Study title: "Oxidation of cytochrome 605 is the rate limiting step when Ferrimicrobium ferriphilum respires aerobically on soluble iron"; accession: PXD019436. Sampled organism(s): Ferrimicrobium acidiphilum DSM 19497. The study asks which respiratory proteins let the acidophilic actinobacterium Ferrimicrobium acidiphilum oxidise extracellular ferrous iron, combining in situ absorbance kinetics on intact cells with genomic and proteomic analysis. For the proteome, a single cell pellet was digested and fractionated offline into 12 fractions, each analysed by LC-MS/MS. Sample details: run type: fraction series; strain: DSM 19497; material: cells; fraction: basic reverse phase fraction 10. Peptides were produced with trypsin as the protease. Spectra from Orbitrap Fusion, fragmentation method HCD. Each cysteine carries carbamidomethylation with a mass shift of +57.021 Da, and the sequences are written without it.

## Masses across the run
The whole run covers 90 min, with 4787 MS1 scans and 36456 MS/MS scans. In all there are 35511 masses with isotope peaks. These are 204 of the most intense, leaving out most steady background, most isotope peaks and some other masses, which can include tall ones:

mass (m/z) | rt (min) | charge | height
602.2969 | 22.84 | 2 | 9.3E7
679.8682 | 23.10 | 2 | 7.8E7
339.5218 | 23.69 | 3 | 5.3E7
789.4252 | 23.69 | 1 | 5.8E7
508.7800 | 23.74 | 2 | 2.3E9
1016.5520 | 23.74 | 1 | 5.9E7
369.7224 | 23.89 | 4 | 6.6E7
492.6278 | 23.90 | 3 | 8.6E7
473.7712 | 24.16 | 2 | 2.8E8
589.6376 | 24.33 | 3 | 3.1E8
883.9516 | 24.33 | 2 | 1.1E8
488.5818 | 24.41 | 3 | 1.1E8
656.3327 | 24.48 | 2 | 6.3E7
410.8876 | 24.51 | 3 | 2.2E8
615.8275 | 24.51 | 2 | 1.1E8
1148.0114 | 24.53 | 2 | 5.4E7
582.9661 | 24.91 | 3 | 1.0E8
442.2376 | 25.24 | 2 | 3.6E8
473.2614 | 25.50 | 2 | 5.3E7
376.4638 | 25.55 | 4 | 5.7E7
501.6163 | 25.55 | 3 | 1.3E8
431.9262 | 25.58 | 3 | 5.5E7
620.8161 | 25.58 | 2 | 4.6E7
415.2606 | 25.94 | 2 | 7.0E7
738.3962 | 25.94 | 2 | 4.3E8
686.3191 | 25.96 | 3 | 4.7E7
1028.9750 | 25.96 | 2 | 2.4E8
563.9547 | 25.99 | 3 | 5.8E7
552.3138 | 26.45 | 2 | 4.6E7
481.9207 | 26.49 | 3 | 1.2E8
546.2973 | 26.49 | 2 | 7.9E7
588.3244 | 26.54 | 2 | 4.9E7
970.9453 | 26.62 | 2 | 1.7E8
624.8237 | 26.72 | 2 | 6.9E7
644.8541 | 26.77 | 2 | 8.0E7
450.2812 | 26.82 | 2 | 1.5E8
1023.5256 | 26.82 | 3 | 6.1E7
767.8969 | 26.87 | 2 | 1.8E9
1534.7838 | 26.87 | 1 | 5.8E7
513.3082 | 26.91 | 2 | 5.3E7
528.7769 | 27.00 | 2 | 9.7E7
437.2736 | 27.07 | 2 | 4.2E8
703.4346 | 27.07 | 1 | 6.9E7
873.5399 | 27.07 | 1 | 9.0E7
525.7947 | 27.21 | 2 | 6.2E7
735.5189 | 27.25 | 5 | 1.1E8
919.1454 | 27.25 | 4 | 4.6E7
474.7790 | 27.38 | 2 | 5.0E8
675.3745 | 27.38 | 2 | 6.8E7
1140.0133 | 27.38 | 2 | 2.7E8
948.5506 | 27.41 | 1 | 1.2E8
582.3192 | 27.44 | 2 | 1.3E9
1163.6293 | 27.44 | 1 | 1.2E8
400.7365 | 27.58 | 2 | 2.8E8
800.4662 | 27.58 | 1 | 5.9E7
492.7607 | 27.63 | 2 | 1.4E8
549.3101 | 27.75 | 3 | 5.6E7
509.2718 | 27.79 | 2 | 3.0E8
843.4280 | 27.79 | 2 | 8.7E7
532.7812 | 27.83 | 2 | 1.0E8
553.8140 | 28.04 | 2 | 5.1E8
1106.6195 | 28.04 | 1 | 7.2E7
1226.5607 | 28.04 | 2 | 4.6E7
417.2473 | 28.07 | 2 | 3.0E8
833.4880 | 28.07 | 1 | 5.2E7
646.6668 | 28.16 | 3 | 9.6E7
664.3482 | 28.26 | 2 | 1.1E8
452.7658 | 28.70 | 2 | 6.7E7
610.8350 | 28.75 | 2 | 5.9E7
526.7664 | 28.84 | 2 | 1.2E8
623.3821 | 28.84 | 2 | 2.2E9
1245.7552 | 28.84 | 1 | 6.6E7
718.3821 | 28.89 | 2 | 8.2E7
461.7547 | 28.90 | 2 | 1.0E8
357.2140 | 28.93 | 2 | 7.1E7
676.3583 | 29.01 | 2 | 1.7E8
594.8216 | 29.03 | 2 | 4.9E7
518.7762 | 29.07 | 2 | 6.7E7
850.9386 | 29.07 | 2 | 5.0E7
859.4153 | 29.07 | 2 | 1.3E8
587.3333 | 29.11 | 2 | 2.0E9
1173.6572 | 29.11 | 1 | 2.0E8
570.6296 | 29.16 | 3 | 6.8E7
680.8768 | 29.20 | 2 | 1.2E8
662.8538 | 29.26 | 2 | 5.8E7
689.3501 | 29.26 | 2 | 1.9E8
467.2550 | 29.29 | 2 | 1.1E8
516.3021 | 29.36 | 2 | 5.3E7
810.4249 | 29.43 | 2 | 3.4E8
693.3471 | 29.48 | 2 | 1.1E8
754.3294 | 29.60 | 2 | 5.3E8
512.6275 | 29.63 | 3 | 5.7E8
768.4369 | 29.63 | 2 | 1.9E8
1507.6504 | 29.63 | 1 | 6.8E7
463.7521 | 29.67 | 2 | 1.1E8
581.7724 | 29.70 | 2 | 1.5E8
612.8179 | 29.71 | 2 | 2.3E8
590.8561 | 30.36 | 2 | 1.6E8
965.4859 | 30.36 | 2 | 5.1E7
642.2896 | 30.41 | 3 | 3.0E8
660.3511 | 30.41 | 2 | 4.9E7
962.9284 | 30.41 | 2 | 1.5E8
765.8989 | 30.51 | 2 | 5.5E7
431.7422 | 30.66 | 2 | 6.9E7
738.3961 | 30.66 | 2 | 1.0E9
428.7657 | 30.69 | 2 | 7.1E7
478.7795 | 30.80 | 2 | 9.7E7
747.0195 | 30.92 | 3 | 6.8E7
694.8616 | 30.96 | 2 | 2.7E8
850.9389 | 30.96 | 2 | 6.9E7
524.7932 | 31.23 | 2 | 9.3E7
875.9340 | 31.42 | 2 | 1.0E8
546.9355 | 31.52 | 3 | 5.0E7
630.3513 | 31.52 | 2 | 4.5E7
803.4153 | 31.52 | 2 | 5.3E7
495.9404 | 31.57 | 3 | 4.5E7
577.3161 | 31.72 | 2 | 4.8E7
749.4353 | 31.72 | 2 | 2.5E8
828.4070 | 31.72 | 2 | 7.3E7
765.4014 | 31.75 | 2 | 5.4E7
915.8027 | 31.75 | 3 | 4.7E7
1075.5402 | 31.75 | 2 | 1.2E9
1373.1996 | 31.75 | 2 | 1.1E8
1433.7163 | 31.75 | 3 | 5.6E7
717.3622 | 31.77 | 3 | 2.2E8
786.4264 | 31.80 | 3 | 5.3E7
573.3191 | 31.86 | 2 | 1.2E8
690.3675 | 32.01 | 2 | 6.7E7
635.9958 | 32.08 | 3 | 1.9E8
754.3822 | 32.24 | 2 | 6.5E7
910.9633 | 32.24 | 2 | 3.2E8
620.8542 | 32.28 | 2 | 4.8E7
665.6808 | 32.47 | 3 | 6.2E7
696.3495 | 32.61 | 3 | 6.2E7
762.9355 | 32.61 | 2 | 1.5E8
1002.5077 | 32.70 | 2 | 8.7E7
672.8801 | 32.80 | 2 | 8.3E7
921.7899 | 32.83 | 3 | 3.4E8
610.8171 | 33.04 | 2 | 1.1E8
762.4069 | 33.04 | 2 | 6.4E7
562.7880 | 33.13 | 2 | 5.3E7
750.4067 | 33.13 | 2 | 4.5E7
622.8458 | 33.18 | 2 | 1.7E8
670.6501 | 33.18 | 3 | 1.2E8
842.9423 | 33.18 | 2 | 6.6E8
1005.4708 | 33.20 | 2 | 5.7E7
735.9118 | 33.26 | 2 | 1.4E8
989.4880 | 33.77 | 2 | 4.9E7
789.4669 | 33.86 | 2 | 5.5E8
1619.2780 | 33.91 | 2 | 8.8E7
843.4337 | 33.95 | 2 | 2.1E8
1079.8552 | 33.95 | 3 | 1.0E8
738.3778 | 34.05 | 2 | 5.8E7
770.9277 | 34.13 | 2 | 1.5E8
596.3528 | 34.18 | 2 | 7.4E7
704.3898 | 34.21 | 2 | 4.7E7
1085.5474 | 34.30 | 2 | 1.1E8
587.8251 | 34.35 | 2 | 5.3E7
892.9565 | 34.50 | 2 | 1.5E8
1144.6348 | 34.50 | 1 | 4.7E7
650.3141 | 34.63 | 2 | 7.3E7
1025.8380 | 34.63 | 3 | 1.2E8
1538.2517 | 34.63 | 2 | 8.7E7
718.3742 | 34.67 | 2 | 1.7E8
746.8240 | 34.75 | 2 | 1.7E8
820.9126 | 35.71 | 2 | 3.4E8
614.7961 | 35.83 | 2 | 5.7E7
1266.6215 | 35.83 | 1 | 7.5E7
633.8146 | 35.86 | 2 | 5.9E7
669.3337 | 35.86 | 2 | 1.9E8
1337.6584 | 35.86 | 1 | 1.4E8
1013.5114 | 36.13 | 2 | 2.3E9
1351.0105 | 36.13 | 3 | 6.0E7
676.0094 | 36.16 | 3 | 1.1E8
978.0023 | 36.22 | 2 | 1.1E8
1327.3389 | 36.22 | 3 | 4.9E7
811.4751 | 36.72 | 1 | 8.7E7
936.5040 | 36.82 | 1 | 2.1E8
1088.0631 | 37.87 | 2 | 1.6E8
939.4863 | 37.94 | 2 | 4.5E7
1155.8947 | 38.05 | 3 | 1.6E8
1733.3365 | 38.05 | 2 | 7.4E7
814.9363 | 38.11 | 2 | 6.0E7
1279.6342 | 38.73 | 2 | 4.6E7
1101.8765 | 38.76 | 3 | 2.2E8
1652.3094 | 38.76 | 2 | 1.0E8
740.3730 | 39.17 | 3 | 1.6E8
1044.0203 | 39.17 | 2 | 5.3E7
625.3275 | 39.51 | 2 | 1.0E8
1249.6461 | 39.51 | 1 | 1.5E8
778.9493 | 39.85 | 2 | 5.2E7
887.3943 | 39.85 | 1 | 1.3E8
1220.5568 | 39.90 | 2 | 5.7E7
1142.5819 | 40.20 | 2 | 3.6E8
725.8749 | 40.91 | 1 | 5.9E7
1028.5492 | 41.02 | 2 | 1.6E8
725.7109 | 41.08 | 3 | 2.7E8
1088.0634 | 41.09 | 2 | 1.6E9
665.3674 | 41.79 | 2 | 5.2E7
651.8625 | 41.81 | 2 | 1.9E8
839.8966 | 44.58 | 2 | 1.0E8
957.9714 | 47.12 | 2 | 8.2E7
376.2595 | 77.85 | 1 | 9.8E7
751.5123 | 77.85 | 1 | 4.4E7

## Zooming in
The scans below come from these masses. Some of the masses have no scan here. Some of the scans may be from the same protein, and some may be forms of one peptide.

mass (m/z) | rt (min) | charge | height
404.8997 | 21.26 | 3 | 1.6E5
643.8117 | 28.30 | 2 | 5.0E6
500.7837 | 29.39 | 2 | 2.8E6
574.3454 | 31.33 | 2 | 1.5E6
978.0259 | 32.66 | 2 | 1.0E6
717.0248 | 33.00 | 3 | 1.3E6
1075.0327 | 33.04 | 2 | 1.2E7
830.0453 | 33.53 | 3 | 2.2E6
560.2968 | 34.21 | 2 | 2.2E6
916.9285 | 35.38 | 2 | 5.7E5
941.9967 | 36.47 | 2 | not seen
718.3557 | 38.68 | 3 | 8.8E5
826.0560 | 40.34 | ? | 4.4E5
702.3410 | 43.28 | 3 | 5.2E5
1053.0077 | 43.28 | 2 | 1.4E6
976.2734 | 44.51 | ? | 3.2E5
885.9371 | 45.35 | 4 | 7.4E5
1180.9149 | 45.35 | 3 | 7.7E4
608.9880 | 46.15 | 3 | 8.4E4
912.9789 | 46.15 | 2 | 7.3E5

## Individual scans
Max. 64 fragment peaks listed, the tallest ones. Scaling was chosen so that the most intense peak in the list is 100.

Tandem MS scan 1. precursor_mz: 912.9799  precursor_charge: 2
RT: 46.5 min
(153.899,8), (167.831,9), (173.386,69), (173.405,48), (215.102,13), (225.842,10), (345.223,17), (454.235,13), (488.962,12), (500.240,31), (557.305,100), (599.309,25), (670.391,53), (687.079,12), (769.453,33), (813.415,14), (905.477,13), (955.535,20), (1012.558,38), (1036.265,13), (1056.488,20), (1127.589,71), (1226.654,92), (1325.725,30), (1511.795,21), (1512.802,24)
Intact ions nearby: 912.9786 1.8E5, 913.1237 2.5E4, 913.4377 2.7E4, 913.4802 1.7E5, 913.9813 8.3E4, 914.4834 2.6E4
Matched peaks:
- b2, 215.102
- y3, 345.223
- b5, 500.240
- y5, 557.305
- b6, 599.309
- y6, 670.391
- y7, 769.453
- b8, 813.415
- y8, 955.535
- y9, 1012.558
- b10, 1056.488
- y10, 1127.589
- y11, 1226.654
- y12, 1325.725
- y14, 1511.795
- y14 13C, 1512.802
Best hit: DVVGEVVDGWVLPN[+0.9840]GLR (prob. 98%)

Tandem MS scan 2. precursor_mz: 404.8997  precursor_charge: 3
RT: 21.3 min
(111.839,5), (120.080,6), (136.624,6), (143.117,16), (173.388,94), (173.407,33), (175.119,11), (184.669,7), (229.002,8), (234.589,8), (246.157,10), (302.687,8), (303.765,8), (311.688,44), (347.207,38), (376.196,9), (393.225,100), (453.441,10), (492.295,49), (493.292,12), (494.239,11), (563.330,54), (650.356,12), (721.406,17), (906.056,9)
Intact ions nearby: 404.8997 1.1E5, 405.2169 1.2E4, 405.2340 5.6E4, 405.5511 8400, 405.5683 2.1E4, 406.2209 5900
Matched peaks:
- F immonium, 120.080
- y1, 175.119
- y2, 246.157
- y3-17, 376.196
- y3, 393.225
- y4, 492.295
- y5, 563.330
- b6, 650.356
- b7, 721.406
Best hit: VKHDGIAVFAR (prob. 99%)

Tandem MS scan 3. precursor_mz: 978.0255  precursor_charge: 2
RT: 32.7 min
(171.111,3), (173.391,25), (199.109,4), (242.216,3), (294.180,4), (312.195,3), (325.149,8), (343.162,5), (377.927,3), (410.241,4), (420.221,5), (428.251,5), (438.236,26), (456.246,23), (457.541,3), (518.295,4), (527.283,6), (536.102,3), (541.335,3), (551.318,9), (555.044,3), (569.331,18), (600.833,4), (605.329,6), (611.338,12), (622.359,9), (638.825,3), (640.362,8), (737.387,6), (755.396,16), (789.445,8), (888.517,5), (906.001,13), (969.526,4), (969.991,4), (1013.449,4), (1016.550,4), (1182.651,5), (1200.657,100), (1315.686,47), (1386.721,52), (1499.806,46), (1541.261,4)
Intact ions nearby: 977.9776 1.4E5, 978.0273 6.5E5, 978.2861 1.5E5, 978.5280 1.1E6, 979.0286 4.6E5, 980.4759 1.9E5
Matched peaks:
- internal-PT, 199.109
- internal-PTI-18, 294.180
- internal-PTI, 312.195
- b4-18, 325.149
- b4, 343.162
- a5, 428.251
- b5-18, 438.236
- b5, 456.246
- y6, 518.295
- a6, 541.335
- b6-18, 551.318
- b6, 569.331
- y14(2+), 600.833
- y7, 605.329
- internal-PTIIAD, 611.338
- b7-18, 622.359
- b7, 640.362
- b8-18, 737.387
- b8, 755.396
- y9, 789.445
- y10, 888.517
- y20(2+), 906.001
- y14-18, 1182.651
- y14, 1200.657
- y15, 1315.686
- y16, 1386.721
- y17, 1499.806
Best hit: GSPTIIADPSGAVALSAAGTAK (prob. 90%)

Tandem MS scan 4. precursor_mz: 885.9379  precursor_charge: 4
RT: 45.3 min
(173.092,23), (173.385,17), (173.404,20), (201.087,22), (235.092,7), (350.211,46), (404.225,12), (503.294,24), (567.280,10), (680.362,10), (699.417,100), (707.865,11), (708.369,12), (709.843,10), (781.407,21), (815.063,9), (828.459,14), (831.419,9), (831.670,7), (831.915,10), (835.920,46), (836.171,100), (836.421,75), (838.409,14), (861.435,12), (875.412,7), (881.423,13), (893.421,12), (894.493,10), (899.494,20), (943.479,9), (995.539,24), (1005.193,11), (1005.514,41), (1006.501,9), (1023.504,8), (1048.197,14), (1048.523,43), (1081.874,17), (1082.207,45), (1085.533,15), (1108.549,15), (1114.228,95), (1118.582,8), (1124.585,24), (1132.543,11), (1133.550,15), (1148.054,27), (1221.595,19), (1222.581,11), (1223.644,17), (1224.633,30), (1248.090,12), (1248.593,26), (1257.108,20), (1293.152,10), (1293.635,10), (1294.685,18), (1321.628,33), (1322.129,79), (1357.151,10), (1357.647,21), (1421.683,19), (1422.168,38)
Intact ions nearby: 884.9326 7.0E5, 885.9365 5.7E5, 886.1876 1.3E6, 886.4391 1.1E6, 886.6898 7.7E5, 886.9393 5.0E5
Matched peaks:
- a2, 173.092
- b2, 201.087
- y7(2+), 350.211
- y4, 404.225
- y5, 503.294
- y7, 699.417
- y8, 828.459
- y29(4+), 835.920
- y29(4+) 13C, 836.171
- y29(4+) 13C2, 836.421
- b22(3+), 881.423
- y9, 899.494
- y18-18(2+), 995.539
- y26(3+), 1005.193
- y27(3+), 1048.197
- y27(3+) 13C, 1048.523
- y28(3+), 1081.874
- y28(3+) 13C, 1082.207
- y29(3+), 1114.228
- y20(2+), 1118.582
- y22(2+), 1224.633
- b21(2+), 1248.090
- b21(2+) 13C, 1248.593
- y23(2+), 1293.152
- b22(2+), 1321.628
- b22(2+) 13C, 1322.129
- b23(2+), 1357.151
- b23(2+) 13C, 1357.647
- b24(2+), 1421.683
Best hit: AEPTEWLEHPDEVVVDRLESYFAEPVVAASR (prob. 90%)

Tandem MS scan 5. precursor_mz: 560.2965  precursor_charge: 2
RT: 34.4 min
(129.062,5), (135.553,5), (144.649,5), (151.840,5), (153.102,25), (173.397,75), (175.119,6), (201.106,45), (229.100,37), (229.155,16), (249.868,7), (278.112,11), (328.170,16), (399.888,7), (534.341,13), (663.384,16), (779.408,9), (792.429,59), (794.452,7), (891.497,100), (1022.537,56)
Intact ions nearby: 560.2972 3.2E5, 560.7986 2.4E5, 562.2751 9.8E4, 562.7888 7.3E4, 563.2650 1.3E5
Matched peaks:
- y1, 175.119
- a2, 201.106
- b2, 229.100
- b3, 328.170
- y4, 534.341
- y5, 663.384
- y6, 792.429
- y7, 891.497
- y8, 1022.537
Best hit: PMVEEFLVR (prob. 99%)

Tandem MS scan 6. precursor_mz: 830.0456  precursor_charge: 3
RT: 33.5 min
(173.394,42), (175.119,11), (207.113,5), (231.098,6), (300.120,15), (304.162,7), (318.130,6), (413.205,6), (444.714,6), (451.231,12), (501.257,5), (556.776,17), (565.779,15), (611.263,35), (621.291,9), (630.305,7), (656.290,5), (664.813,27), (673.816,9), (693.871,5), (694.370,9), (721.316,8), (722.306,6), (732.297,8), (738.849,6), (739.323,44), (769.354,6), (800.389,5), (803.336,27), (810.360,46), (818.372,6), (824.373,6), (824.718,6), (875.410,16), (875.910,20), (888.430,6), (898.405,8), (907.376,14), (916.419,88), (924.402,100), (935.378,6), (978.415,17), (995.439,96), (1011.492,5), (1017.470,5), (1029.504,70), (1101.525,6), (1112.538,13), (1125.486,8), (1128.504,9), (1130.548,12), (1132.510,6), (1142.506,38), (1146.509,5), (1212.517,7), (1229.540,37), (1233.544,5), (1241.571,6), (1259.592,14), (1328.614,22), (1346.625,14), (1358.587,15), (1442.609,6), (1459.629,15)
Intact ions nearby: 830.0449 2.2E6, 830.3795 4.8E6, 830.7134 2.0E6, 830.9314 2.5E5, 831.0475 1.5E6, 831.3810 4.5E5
Matched peaks:
- y1, 175.119
- a2, 207.113
- internal-TE, 231.098
- internal-TES-18, 300.120
- y2, 304.162
- internal-TES, 318.130
- y3, 451.231
- b11-18(2+), 556.776
- b11(2+), 565.779
- y4, 611.263
- b12-18(2+), 621.291
- b12(2+), 630.305
- b13-18(2+), 664.813
- b13(2+), 673.816
- y5-18, 721.316
- b7, 732.297
- y5, 739.323
- b8, 803.336
- y6, 810.360
- p-17(3+), 824.373
- b17(2+), 875.410
- b17(2+) 13C, 875.910
- b9-18, 898.405
- y7-17, 907.376
- b9, 916.419
- y7, 924.402
- y8-17, 978.415
- y8, 995.439
- b10-18, 1011.492
- b10, 1029.504
- b11-18, 1112.538
- y9-17, 1125.486
- b11, 1130.548
- y9, 1142.506
- y10-17, 1212.517
- y10, 1229.540
- b12, 1259.592
- b13-18, 1328.614
- b13, 1346.625
- y11, 1358.587
- y12-17, 1442.609
- y12, 1459.629
Best hit: FSSGHSEAIITESFANAQCFER (prob. 99%)

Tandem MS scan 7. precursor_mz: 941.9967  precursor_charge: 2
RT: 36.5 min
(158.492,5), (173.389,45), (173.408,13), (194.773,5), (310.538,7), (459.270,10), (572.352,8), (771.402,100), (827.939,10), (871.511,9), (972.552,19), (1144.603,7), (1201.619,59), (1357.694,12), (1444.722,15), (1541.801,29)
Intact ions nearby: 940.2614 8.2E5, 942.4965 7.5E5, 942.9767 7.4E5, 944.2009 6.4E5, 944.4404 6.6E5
Matched peaks:
- y5, 459.270
- y6, 572.352
- y17(2+), 771.402
- y18(2+), 827.939
- y9, 871.511
- y10, 972.552
- y12, 1144.603
- y13, 1201.619
- y15, 1357.694
- y16, 1444.722
- y17, 1541.801
Best hit: IDIPSGVGGDTGEILGGAVR (prob. 99%)

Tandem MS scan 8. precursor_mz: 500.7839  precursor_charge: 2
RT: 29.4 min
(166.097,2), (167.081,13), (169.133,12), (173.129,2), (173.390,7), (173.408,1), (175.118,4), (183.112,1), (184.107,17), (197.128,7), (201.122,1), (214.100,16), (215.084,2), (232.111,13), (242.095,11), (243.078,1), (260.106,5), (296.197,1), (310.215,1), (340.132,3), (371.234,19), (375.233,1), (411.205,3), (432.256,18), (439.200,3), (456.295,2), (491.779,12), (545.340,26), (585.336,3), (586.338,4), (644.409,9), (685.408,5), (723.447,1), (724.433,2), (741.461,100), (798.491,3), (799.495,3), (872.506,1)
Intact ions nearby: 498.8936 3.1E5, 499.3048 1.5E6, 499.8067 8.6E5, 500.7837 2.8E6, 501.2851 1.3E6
Matched peaks:
- internal-PV-28, 169.133
- internal-SI-28, 173.129
- y1, 175.118
- internal-SI-18, 183.112
- internal-PV, 197.128
- internal-SI, 201.122
- a2, 232.111
- b2-18, 242.095
- b2-17, 243.078
- b2, 260.106
- internal-PVL, 310.215
- b3-17, 340.132
- y7(2+), 371.234
- y3, 375.233
- y4, 432.256
- b4-17, 439.200
- p-18(2+), 491.779
- y5, 545.340
- y6, 644.409
- y7-18, 723.447
- y7-17, 724.433
- y7, 741.461
- y8, 872.506
Best hit: QMPVLGSIR (prob. 99%)

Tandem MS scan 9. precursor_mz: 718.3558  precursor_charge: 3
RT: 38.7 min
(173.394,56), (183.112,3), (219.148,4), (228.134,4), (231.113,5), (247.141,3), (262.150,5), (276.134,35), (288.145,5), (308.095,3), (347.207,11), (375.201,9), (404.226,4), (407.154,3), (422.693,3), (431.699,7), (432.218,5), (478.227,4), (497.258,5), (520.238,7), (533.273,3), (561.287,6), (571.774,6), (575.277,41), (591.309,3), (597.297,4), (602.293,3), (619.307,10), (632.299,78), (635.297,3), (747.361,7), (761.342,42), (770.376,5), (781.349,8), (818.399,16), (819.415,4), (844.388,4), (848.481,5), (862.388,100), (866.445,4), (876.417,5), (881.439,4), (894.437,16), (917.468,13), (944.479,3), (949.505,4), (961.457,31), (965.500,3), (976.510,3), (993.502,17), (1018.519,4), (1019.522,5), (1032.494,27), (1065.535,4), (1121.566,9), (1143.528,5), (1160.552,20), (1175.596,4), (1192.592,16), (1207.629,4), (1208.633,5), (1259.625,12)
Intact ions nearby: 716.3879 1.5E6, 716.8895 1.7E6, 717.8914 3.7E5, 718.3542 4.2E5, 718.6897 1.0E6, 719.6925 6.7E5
Matched peaks:
- internal-VQ, 228.134
- y2, 262.150
- b3, 276.134
- y5(2+), 288.145
- a4, 347.207
- b4, 375.201
- a5, 404.226
- internal-GGEY, 407.154
- y8-18(2+), 422.693
- y8(2+), 431.699
- b5, 432.218
- y4, 478.227
- y11-18(2+), 571.774
- y5, 575.277
- y6, 632.299
- y7, 761.342
- b8, 781.349
- y8-18, 844.388
- y8, 862.388
- a9, 866.445
- b9-18, 876.417
- b9, 894.437
- y9, 961.457
- b10, 993.502
- y10, 1032.494
- b11, 1121.566
- y11-17, 1143.528
- y11, 1160.552
- b12, 1192.592
- y12, 1259.625
Best hit: GAFVGGEYLVQAVTEGPSESR (prob. 99%)

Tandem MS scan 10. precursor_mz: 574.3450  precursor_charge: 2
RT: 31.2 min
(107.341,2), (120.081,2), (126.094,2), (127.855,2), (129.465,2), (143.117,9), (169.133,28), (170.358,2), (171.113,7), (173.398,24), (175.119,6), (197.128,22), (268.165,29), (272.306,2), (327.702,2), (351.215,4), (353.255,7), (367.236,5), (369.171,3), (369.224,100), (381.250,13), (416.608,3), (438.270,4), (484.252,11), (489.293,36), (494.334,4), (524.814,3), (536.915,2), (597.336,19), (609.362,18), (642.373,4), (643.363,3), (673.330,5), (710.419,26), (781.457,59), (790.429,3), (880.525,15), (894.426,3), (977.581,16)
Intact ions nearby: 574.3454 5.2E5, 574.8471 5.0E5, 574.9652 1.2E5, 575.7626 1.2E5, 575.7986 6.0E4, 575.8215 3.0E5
Matched peaks:
- a2, 143.117
- internal-PV-28, 169.133
- b2, 171.113
- y1, 175.119
- internal-PV, 197.128
- b3, 268.165
- y3-18, 351.215
- b4, 367.236
- y3, 369.224
- internal-PVAI, 381.250
- b5, 438.270
- y4, 484.252
- y9(2+), 489.293
- internal-PVAIL, 494.334
- y10(2+), 524.814
- y5, 597.336
- internal-PVAILD, 609.362
- y6, 710.419
- y7, 781.457
- y8, 880.525
- y9, 977.581
Best hit: VAPVAILDPPR (prob. 99%)

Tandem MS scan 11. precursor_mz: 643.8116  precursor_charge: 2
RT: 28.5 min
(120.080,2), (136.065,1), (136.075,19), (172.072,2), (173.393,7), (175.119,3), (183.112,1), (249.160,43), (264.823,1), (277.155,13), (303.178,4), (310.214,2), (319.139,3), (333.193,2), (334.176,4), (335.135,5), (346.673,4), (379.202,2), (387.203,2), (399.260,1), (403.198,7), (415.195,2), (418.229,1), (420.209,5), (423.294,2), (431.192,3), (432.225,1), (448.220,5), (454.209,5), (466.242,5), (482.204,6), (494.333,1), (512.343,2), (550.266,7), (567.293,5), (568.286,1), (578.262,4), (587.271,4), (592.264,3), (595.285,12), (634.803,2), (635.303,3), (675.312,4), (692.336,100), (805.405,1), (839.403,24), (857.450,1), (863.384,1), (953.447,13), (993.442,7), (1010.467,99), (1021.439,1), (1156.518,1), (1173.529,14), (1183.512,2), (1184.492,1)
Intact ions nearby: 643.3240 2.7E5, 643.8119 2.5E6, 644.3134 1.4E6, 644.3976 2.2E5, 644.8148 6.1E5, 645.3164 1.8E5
Matched peaks:
- F immonium, 120.080
- Y immonium, 136.075
- internal-GN, 172.072
- y1, 175.119
- a2, 249.160
- b2, 277.155
- y2, 303.178
- internal-GNF, 319.139
- b3, 334.176
- internal-YGN, 335.135
- y5(2+), 346.673
- y6(2+), 420.209
- b4-17, 431.192
- b4, 448.220
- y3, 466.242
- internal-YGNF, 482.204
- a5, 567.293
- b5-17, 578.262
- y9(2+), 587.271
- b5, 595.285
- p-18(2+), 634.803
- p-17(2+), 635.303
- b6-17, 675.312
- b6, 692.336
- y6, 839.403
- y7, 953.447
- y8-17, 993.442
- y8, 1010.467
- y9-17, 1156.518
- y9, 1173.529
Best hit: LYGNFPEYQR (prob. 99%)

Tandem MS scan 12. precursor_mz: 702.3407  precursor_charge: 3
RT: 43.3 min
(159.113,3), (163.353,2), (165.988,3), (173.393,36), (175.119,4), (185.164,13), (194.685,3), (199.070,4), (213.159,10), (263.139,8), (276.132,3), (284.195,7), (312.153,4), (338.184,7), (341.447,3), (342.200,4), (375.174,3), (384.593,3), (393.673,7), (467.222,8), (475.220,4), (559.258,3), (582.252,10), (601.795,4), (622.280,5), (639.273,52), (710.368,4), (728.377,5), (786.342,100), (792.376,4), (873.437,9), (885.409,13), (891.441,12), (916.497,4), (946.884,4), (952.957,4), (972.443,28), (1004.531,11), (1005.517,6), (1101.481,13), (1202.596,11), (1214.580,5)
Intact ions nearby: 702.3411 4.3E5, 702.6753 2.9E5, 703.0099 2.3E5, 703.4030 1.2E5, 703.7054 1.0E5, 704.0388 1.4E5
Matched peaks:
- y1, 175.119
- a2, 185.164
- b2, 213.159
- b3, 284.195
- y2, 338.184
- y6(2+), 393.673
- y3, 467.222
- y4, 582.252
- y5, 639.273
- b7-18, 710.368
- b7, 728.377
- y6, 786.342
- b8-18, 873.437
- y7, 885.409
- b8, 891.441
- y8, 972.443
- b9, 1004.531
- y9, 1101.481
- b11-18, 1202.596
- y10, 1214.580
Best hit: VIAVEESYLESVFGDEYR (prob. 99%)

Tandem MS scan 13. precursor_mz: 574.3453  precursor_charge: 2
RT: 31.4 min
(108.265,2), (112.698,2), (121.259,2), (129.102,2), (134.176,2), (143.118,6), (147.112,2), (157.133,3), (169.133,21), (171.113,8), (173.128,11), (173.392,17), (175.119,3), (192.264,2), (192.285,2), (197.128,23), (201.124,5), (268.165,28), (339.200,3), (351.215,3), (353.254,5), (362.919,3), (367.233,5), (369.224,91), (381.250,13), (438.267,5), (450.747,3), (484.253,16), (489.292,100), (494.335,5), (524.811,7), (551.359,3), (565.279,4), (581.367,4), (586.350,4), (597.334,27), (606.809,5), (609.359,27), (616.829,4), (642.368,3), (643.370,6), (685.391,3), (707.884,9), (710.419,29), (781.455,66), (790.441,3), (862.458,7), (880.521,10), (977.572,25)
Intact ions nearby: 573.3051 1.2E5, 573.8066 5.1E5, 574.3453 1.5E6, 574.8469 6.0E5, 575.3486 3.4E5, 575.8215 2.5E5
Same precursor as scan 10 and at about the same time. Shared peaks include scan 10's y4, y5, y6, y7, y8, y9, y9(2+) and y10(2+).
Matched peaks:
- a2, 143.118
- internal-PV-28, 169.133
- b2, 171.113
- y1, 175.119
- internal-PV, 197.128
- b3, 268.165
- internal-APVA, 339.200
- y3-18, 351.215
- b4, 367.233
- y3, 369.224
- internal-PVAI, 381.250
- b5, 438.267
- y4, 484.253
- y9(2+), 489.292
- internal-PVAIL, 494.335
- y10(2+), 524.811
- b6, 551.359
- y5, 597.334
- internal-PVAILD, 609.359
- y6, 710.419
- y7, 781.455
- y8, 880.521
- y9, 977.572
Best hit: VAPVAILDPPR (prob. 99%)

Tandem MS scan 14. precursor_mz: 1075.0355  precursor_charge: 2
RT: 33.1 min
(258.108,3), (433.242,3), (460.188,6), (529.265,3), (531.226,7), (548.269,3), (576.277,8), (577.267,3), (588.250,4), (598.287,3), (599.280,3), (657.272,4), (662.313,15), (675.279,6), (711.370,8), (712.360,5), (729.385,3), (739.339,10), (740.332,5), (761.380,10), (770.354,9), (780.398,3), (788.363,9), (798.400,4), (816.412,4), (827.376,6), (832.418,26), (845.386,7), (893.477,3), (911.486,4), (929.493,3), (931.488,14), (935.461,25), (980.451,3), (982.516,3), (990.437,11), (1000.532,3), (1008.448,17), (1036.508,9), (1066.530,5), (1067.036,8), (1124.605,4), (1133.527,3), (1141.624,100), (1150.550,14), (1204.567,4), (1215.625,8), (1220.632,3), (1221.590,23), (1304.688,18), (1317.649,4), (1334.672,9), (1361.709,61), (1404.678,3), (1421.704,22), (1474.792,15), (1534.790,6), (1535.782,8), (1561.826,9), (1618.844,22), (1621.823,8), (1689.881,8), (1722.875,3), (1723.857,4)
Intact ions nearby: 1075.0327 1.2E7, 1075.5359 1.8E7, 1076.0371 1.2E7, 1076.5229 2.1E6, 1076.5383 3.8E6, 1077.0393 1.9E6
Matched peaks:
- internal-EQ, 258.108
- y4, 433.242
- b4, 460.188
- b5, 531.226
- y5, 548.269
- b6, 588.250
- b7-18, 657.272
- y6, 662.313
- b7, 675.279
- y14-17(2+), 729.385
- y7, 761.380
- b8-18, 770.354
- b8, 788.363
- b9-18, 827.376
- y8, 832.418
- b9, 845.386
- y9, 931.488
- a10, 980.451
- b10-18, 990.437
- b10, 1008.448
- p-17(2+), 1066.530
- p-17(2+) 13C, 1067.036
- y11-17, 1124.605
- y11, 1141.624
- y12, 1304.688
- b13, 1317.649
- y13, 1361.709
- y14, 1474.792
- y15, 1561.826
- y16, 1618.844
- y17, 1689.881
Best hit: AMEQAGSLGYPIVAVNDANTK (prob. 99%)
Likely also present: AELNTSLSLANTPVYSNNNK/2 at m/z 1075.54, with b5 529.265, y5 576.277, y6 739.339, b8 816.412, b9 929.493, y8 935.461, b10 1000.532, y9 1036.508, y10 1150.550, b12 1215.625, y11 1221.590, y12 1334.672, y13 1421.704, y14 1534.790, y15 1621.823, y16 1722.875

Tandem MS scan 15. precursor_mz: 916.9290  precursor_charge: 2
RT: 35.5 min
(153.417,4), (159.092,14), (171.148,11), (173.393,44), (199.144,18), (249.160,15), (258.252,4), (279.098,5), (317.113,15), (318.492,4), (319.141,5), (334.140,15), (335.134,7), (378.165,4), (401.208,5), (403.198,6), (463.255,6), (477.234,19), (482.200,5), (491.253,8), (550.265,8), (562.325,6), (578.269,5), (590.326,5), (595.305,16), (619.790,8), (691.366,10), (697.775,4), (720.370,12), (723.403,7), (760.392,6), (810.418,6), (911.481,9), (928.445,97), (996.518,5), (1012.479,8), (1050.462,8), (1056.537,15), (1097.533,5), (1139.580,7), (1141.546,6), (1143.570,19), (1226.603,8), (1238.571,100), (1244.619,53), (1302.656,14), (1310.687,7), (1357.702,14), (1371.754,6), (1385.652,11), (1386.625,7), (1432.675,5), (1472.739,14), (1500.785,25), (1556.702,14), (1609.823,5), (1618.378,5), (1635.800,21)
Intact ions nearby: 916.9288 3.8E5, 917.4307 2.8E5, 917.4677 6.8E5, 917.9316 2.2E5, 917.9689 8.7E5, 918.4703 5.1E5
Against scan 11, this peptide measures about 546.23 Da heavier. Shifted by that mass, divided by the ion's charge: that scan's y3 to 1012.479 (y8 here), y5(2+) to 619.790 (y10(2+) here), y6 to 1385.652 (y11 here), y8 to 1556.702 (y13 here).
Matched peaks:
- a2, 249.160
- internal-GNF, 319.141
- internal-YGN, 335.134
- y4, 401.208
- b5-17, 578.269
- y10(2+), 619.790
- y6, 720.370
- y8, 1012.479
- y10, 1238.571
- y11, 1385.652
- b11, 1432.675
- y13, 1556.702
Best hit: LYGNFPEYQ[+0.9840]RYPDLG (prob. 80%); alternatively another sequence or form (prob. 20%)

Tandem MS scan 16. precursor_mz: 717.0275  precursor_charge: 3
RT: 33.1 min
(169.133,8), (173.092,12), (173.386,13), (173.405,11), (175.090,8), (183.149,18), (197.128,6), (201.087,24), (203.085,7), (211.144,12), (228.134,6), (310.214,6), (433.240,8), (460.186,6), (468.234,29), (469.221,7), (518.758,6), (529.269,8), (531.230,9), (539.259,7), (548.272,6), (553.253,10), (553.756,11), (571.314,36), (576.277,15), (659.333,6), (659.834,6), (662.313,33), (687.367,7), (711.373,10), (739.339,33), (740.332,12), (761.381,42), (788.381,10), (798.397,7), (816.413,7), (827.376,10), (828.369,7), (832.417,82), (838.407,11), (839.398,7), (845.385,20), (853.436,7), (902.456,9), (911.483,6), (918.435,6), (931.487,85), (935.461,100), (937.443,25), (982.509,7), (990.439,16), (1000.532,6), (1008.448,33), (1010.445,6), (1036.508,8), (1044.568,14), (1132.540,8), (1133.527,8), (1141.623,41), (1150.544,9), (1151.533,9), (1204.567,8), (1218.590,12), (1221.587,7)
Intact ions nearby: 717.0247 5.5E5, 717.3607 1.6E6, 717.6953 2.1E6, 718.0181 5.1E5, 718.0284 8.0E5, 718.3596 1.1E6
The same neutral mass as scan 14, at another charge and at about the same time. Shared peaks include scan 14's b10, y4, y5, y6, y7, y8, y9 and y11.
Matched peaks:
- y3-17(2+), 173.092
- a2, 175.090
- internal-PI-28, 183.149
- b2, 203.085
- internal-PI, 211.144
- internal-PIV, 310.214
- y4, 433.240
- b4, 460.186
- b5, 531.230
- y5, 548.272
- y11(2+), 571.314
- y6, 662.313
- y7, 761.381
- b9-18, 827.376
- b9-17, 828.369
- y8, 832.417
- b9, 845.385
- y9, 931.487
- b10-18, 990.439
- b10, 1008.448
- y10, 1044.568
- y11, 1141.623
- b12, 1218.590
Best hit: AMEQAGSLGYPIVAVNDANTK (prob. 99%)
Likely also present: AELNTSLSLANTPVYSNNNK/3 at m/z 717.36, with b2 201.087, y5 576.277, y6 739.339, b8 816.413, y7 838.407, y8 935.461, b10 1000.532, y9 1036.508, y10 1150.544, y11 1221.587

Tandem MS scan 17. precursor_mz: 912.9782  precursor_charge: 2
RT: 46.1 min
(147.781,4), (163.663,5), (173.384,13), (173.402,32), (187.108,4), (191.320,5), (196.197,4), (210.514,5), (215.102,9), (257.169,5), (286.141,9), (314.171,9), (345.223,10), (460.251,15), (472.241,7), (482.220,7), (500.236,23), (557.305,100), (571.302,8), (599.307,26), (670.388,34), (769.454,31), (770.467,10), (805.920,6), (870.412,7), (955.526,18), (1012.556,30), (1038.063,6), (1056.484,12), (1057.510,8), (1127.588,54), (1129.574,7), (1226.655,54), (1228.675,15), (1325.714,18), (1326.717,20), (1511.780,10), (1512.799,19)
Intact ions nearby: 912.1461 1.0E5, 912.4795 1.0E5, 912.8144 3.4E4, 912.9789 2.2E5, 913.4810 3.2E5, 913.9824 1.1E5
Same precursor as scan 1 and at about the same time. The peaks in common include that scan's y6, y7, y8, y9, y10, y11, y12 and y14.
Matched peaks:
- a2, 187.108
- b2, 215.102
- internal-VGE, 286.141
- b3, 314.171
- y3, 345.223
- y4, 460.251
- a5, 472.241
- b5-18, 482.220
- b5, 500.236
- y5, 557.305
- b6, 599.307
- y6, 670.388
- y7, 769.454
- y15(2+), 805.920
- b9, 870.412
- y8, 955.526
- y9, 1012.556
- b10, 1056.484
- y10, 1127.588
- y11, 1226.655
- y12, 1325.714
- y12 13C, 1326.717
- y14, 1511.780
Best hit: DVVGEVVDGWVLPN[+0.9840]GLR (prob. 98%)

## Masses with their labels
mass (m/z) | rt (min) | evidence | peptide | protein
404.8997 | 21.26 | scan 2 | VKHDGIAVFAR | ahcY
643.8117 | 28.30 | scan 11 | LYGNFPEYQR | tsaD1
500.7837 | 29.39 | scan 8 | QMPVLGSIR | ahcY
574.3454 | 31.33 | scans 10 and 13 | VAPVAILDPPR | tsaD1
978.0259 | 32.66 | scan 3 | GSPTIIADPSGAVALSAAGTAK | nnr
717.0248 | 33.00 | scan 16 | AMEQAGSLGYPIVAVNDANTK | ahcY
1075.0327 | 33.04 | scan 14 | AMEQAGSLGYPIVAVNDANTK | ahcY
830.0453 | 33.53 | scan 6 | FSSGHSEAIITESFANAQCFER | proA
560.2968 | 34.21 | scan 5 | PMVEEFLVR | ahcY
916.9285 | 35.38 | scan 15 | LYGNFPEYQ[+0.9840]RYPDLG (uncertain) | tsaD1, if the peptide is right
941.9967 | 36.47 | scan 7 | IDIPSGVGGDTGEILGGAVR | nnr
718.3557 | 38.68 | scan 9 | GAFVGGEYLVQAVTEGPSESR | tsaD1
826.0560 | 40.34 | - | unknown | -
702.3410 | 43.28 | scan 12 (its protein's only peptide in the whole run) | VIAVEESYLESVFGDEYR | Isoprenylcysteine carboxyl methyltransferase (ICMT) family protein (A0A0D8FU98) (rests on one peptide)
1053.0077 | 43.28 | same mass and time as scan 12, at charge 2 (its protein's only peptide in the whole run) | VIAVEESYLESVFGDEYR | Isoprenylcysteine carboxyl methyltransferase (ICMT) family protein (A0A0D8FU98) (rests on one peptide)
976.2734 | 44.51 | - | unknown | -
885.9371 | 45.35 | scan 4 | AEPTEWLEHPDEVVVDRLESYFAEPVVAASR | nnr
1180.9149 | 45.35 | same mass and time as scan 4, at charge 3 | AEPTEWLEHPDEVVVDRLESYFAEPVVAASR | nnr
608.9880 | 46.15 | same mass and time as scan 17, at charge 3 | DVVGEVVDGWVLPN[+0.9840]GLR | proA
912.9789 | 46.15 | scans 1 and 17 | DVVGEVVDGWVLPN[+0.9840]GLR | proA

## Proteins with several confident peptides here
- Scans 1, 6 and 17: 2 peptides of Gamma-glutamyl phosphate reductase (proA, A0A0D8FY30). These scans cover residues 121-137 and 363-384 of its 444 residues.
- Scans 2, 5, 8, 14 and 16: 4 peptides of Adenosylhomocysteinase (ahcY, A0A0D8FXT6). These scans cover residues 24-32, 89-99, 160-180 and 319-327 of its 425 residues.
- Scans 3, 4 and 7: 3 peptides of ADP-dependent (S)-NAD(P)H-hydrate dehydratase (nnr, A0A0D8FWW0). These scans cover residues 124-143, 243-273 and 371-392 of its 466 residues.
- Scans 9, 10, 11 and 13: 3 peptides of 4-(Hydroxymethyl)benzenesulfonate dehydrogenase TsaD1 (tsaD1, A0A0D8FVS9). These scans cover residues 383-393 and 477-507 of its 512 residues. Scan 15 may belong here too.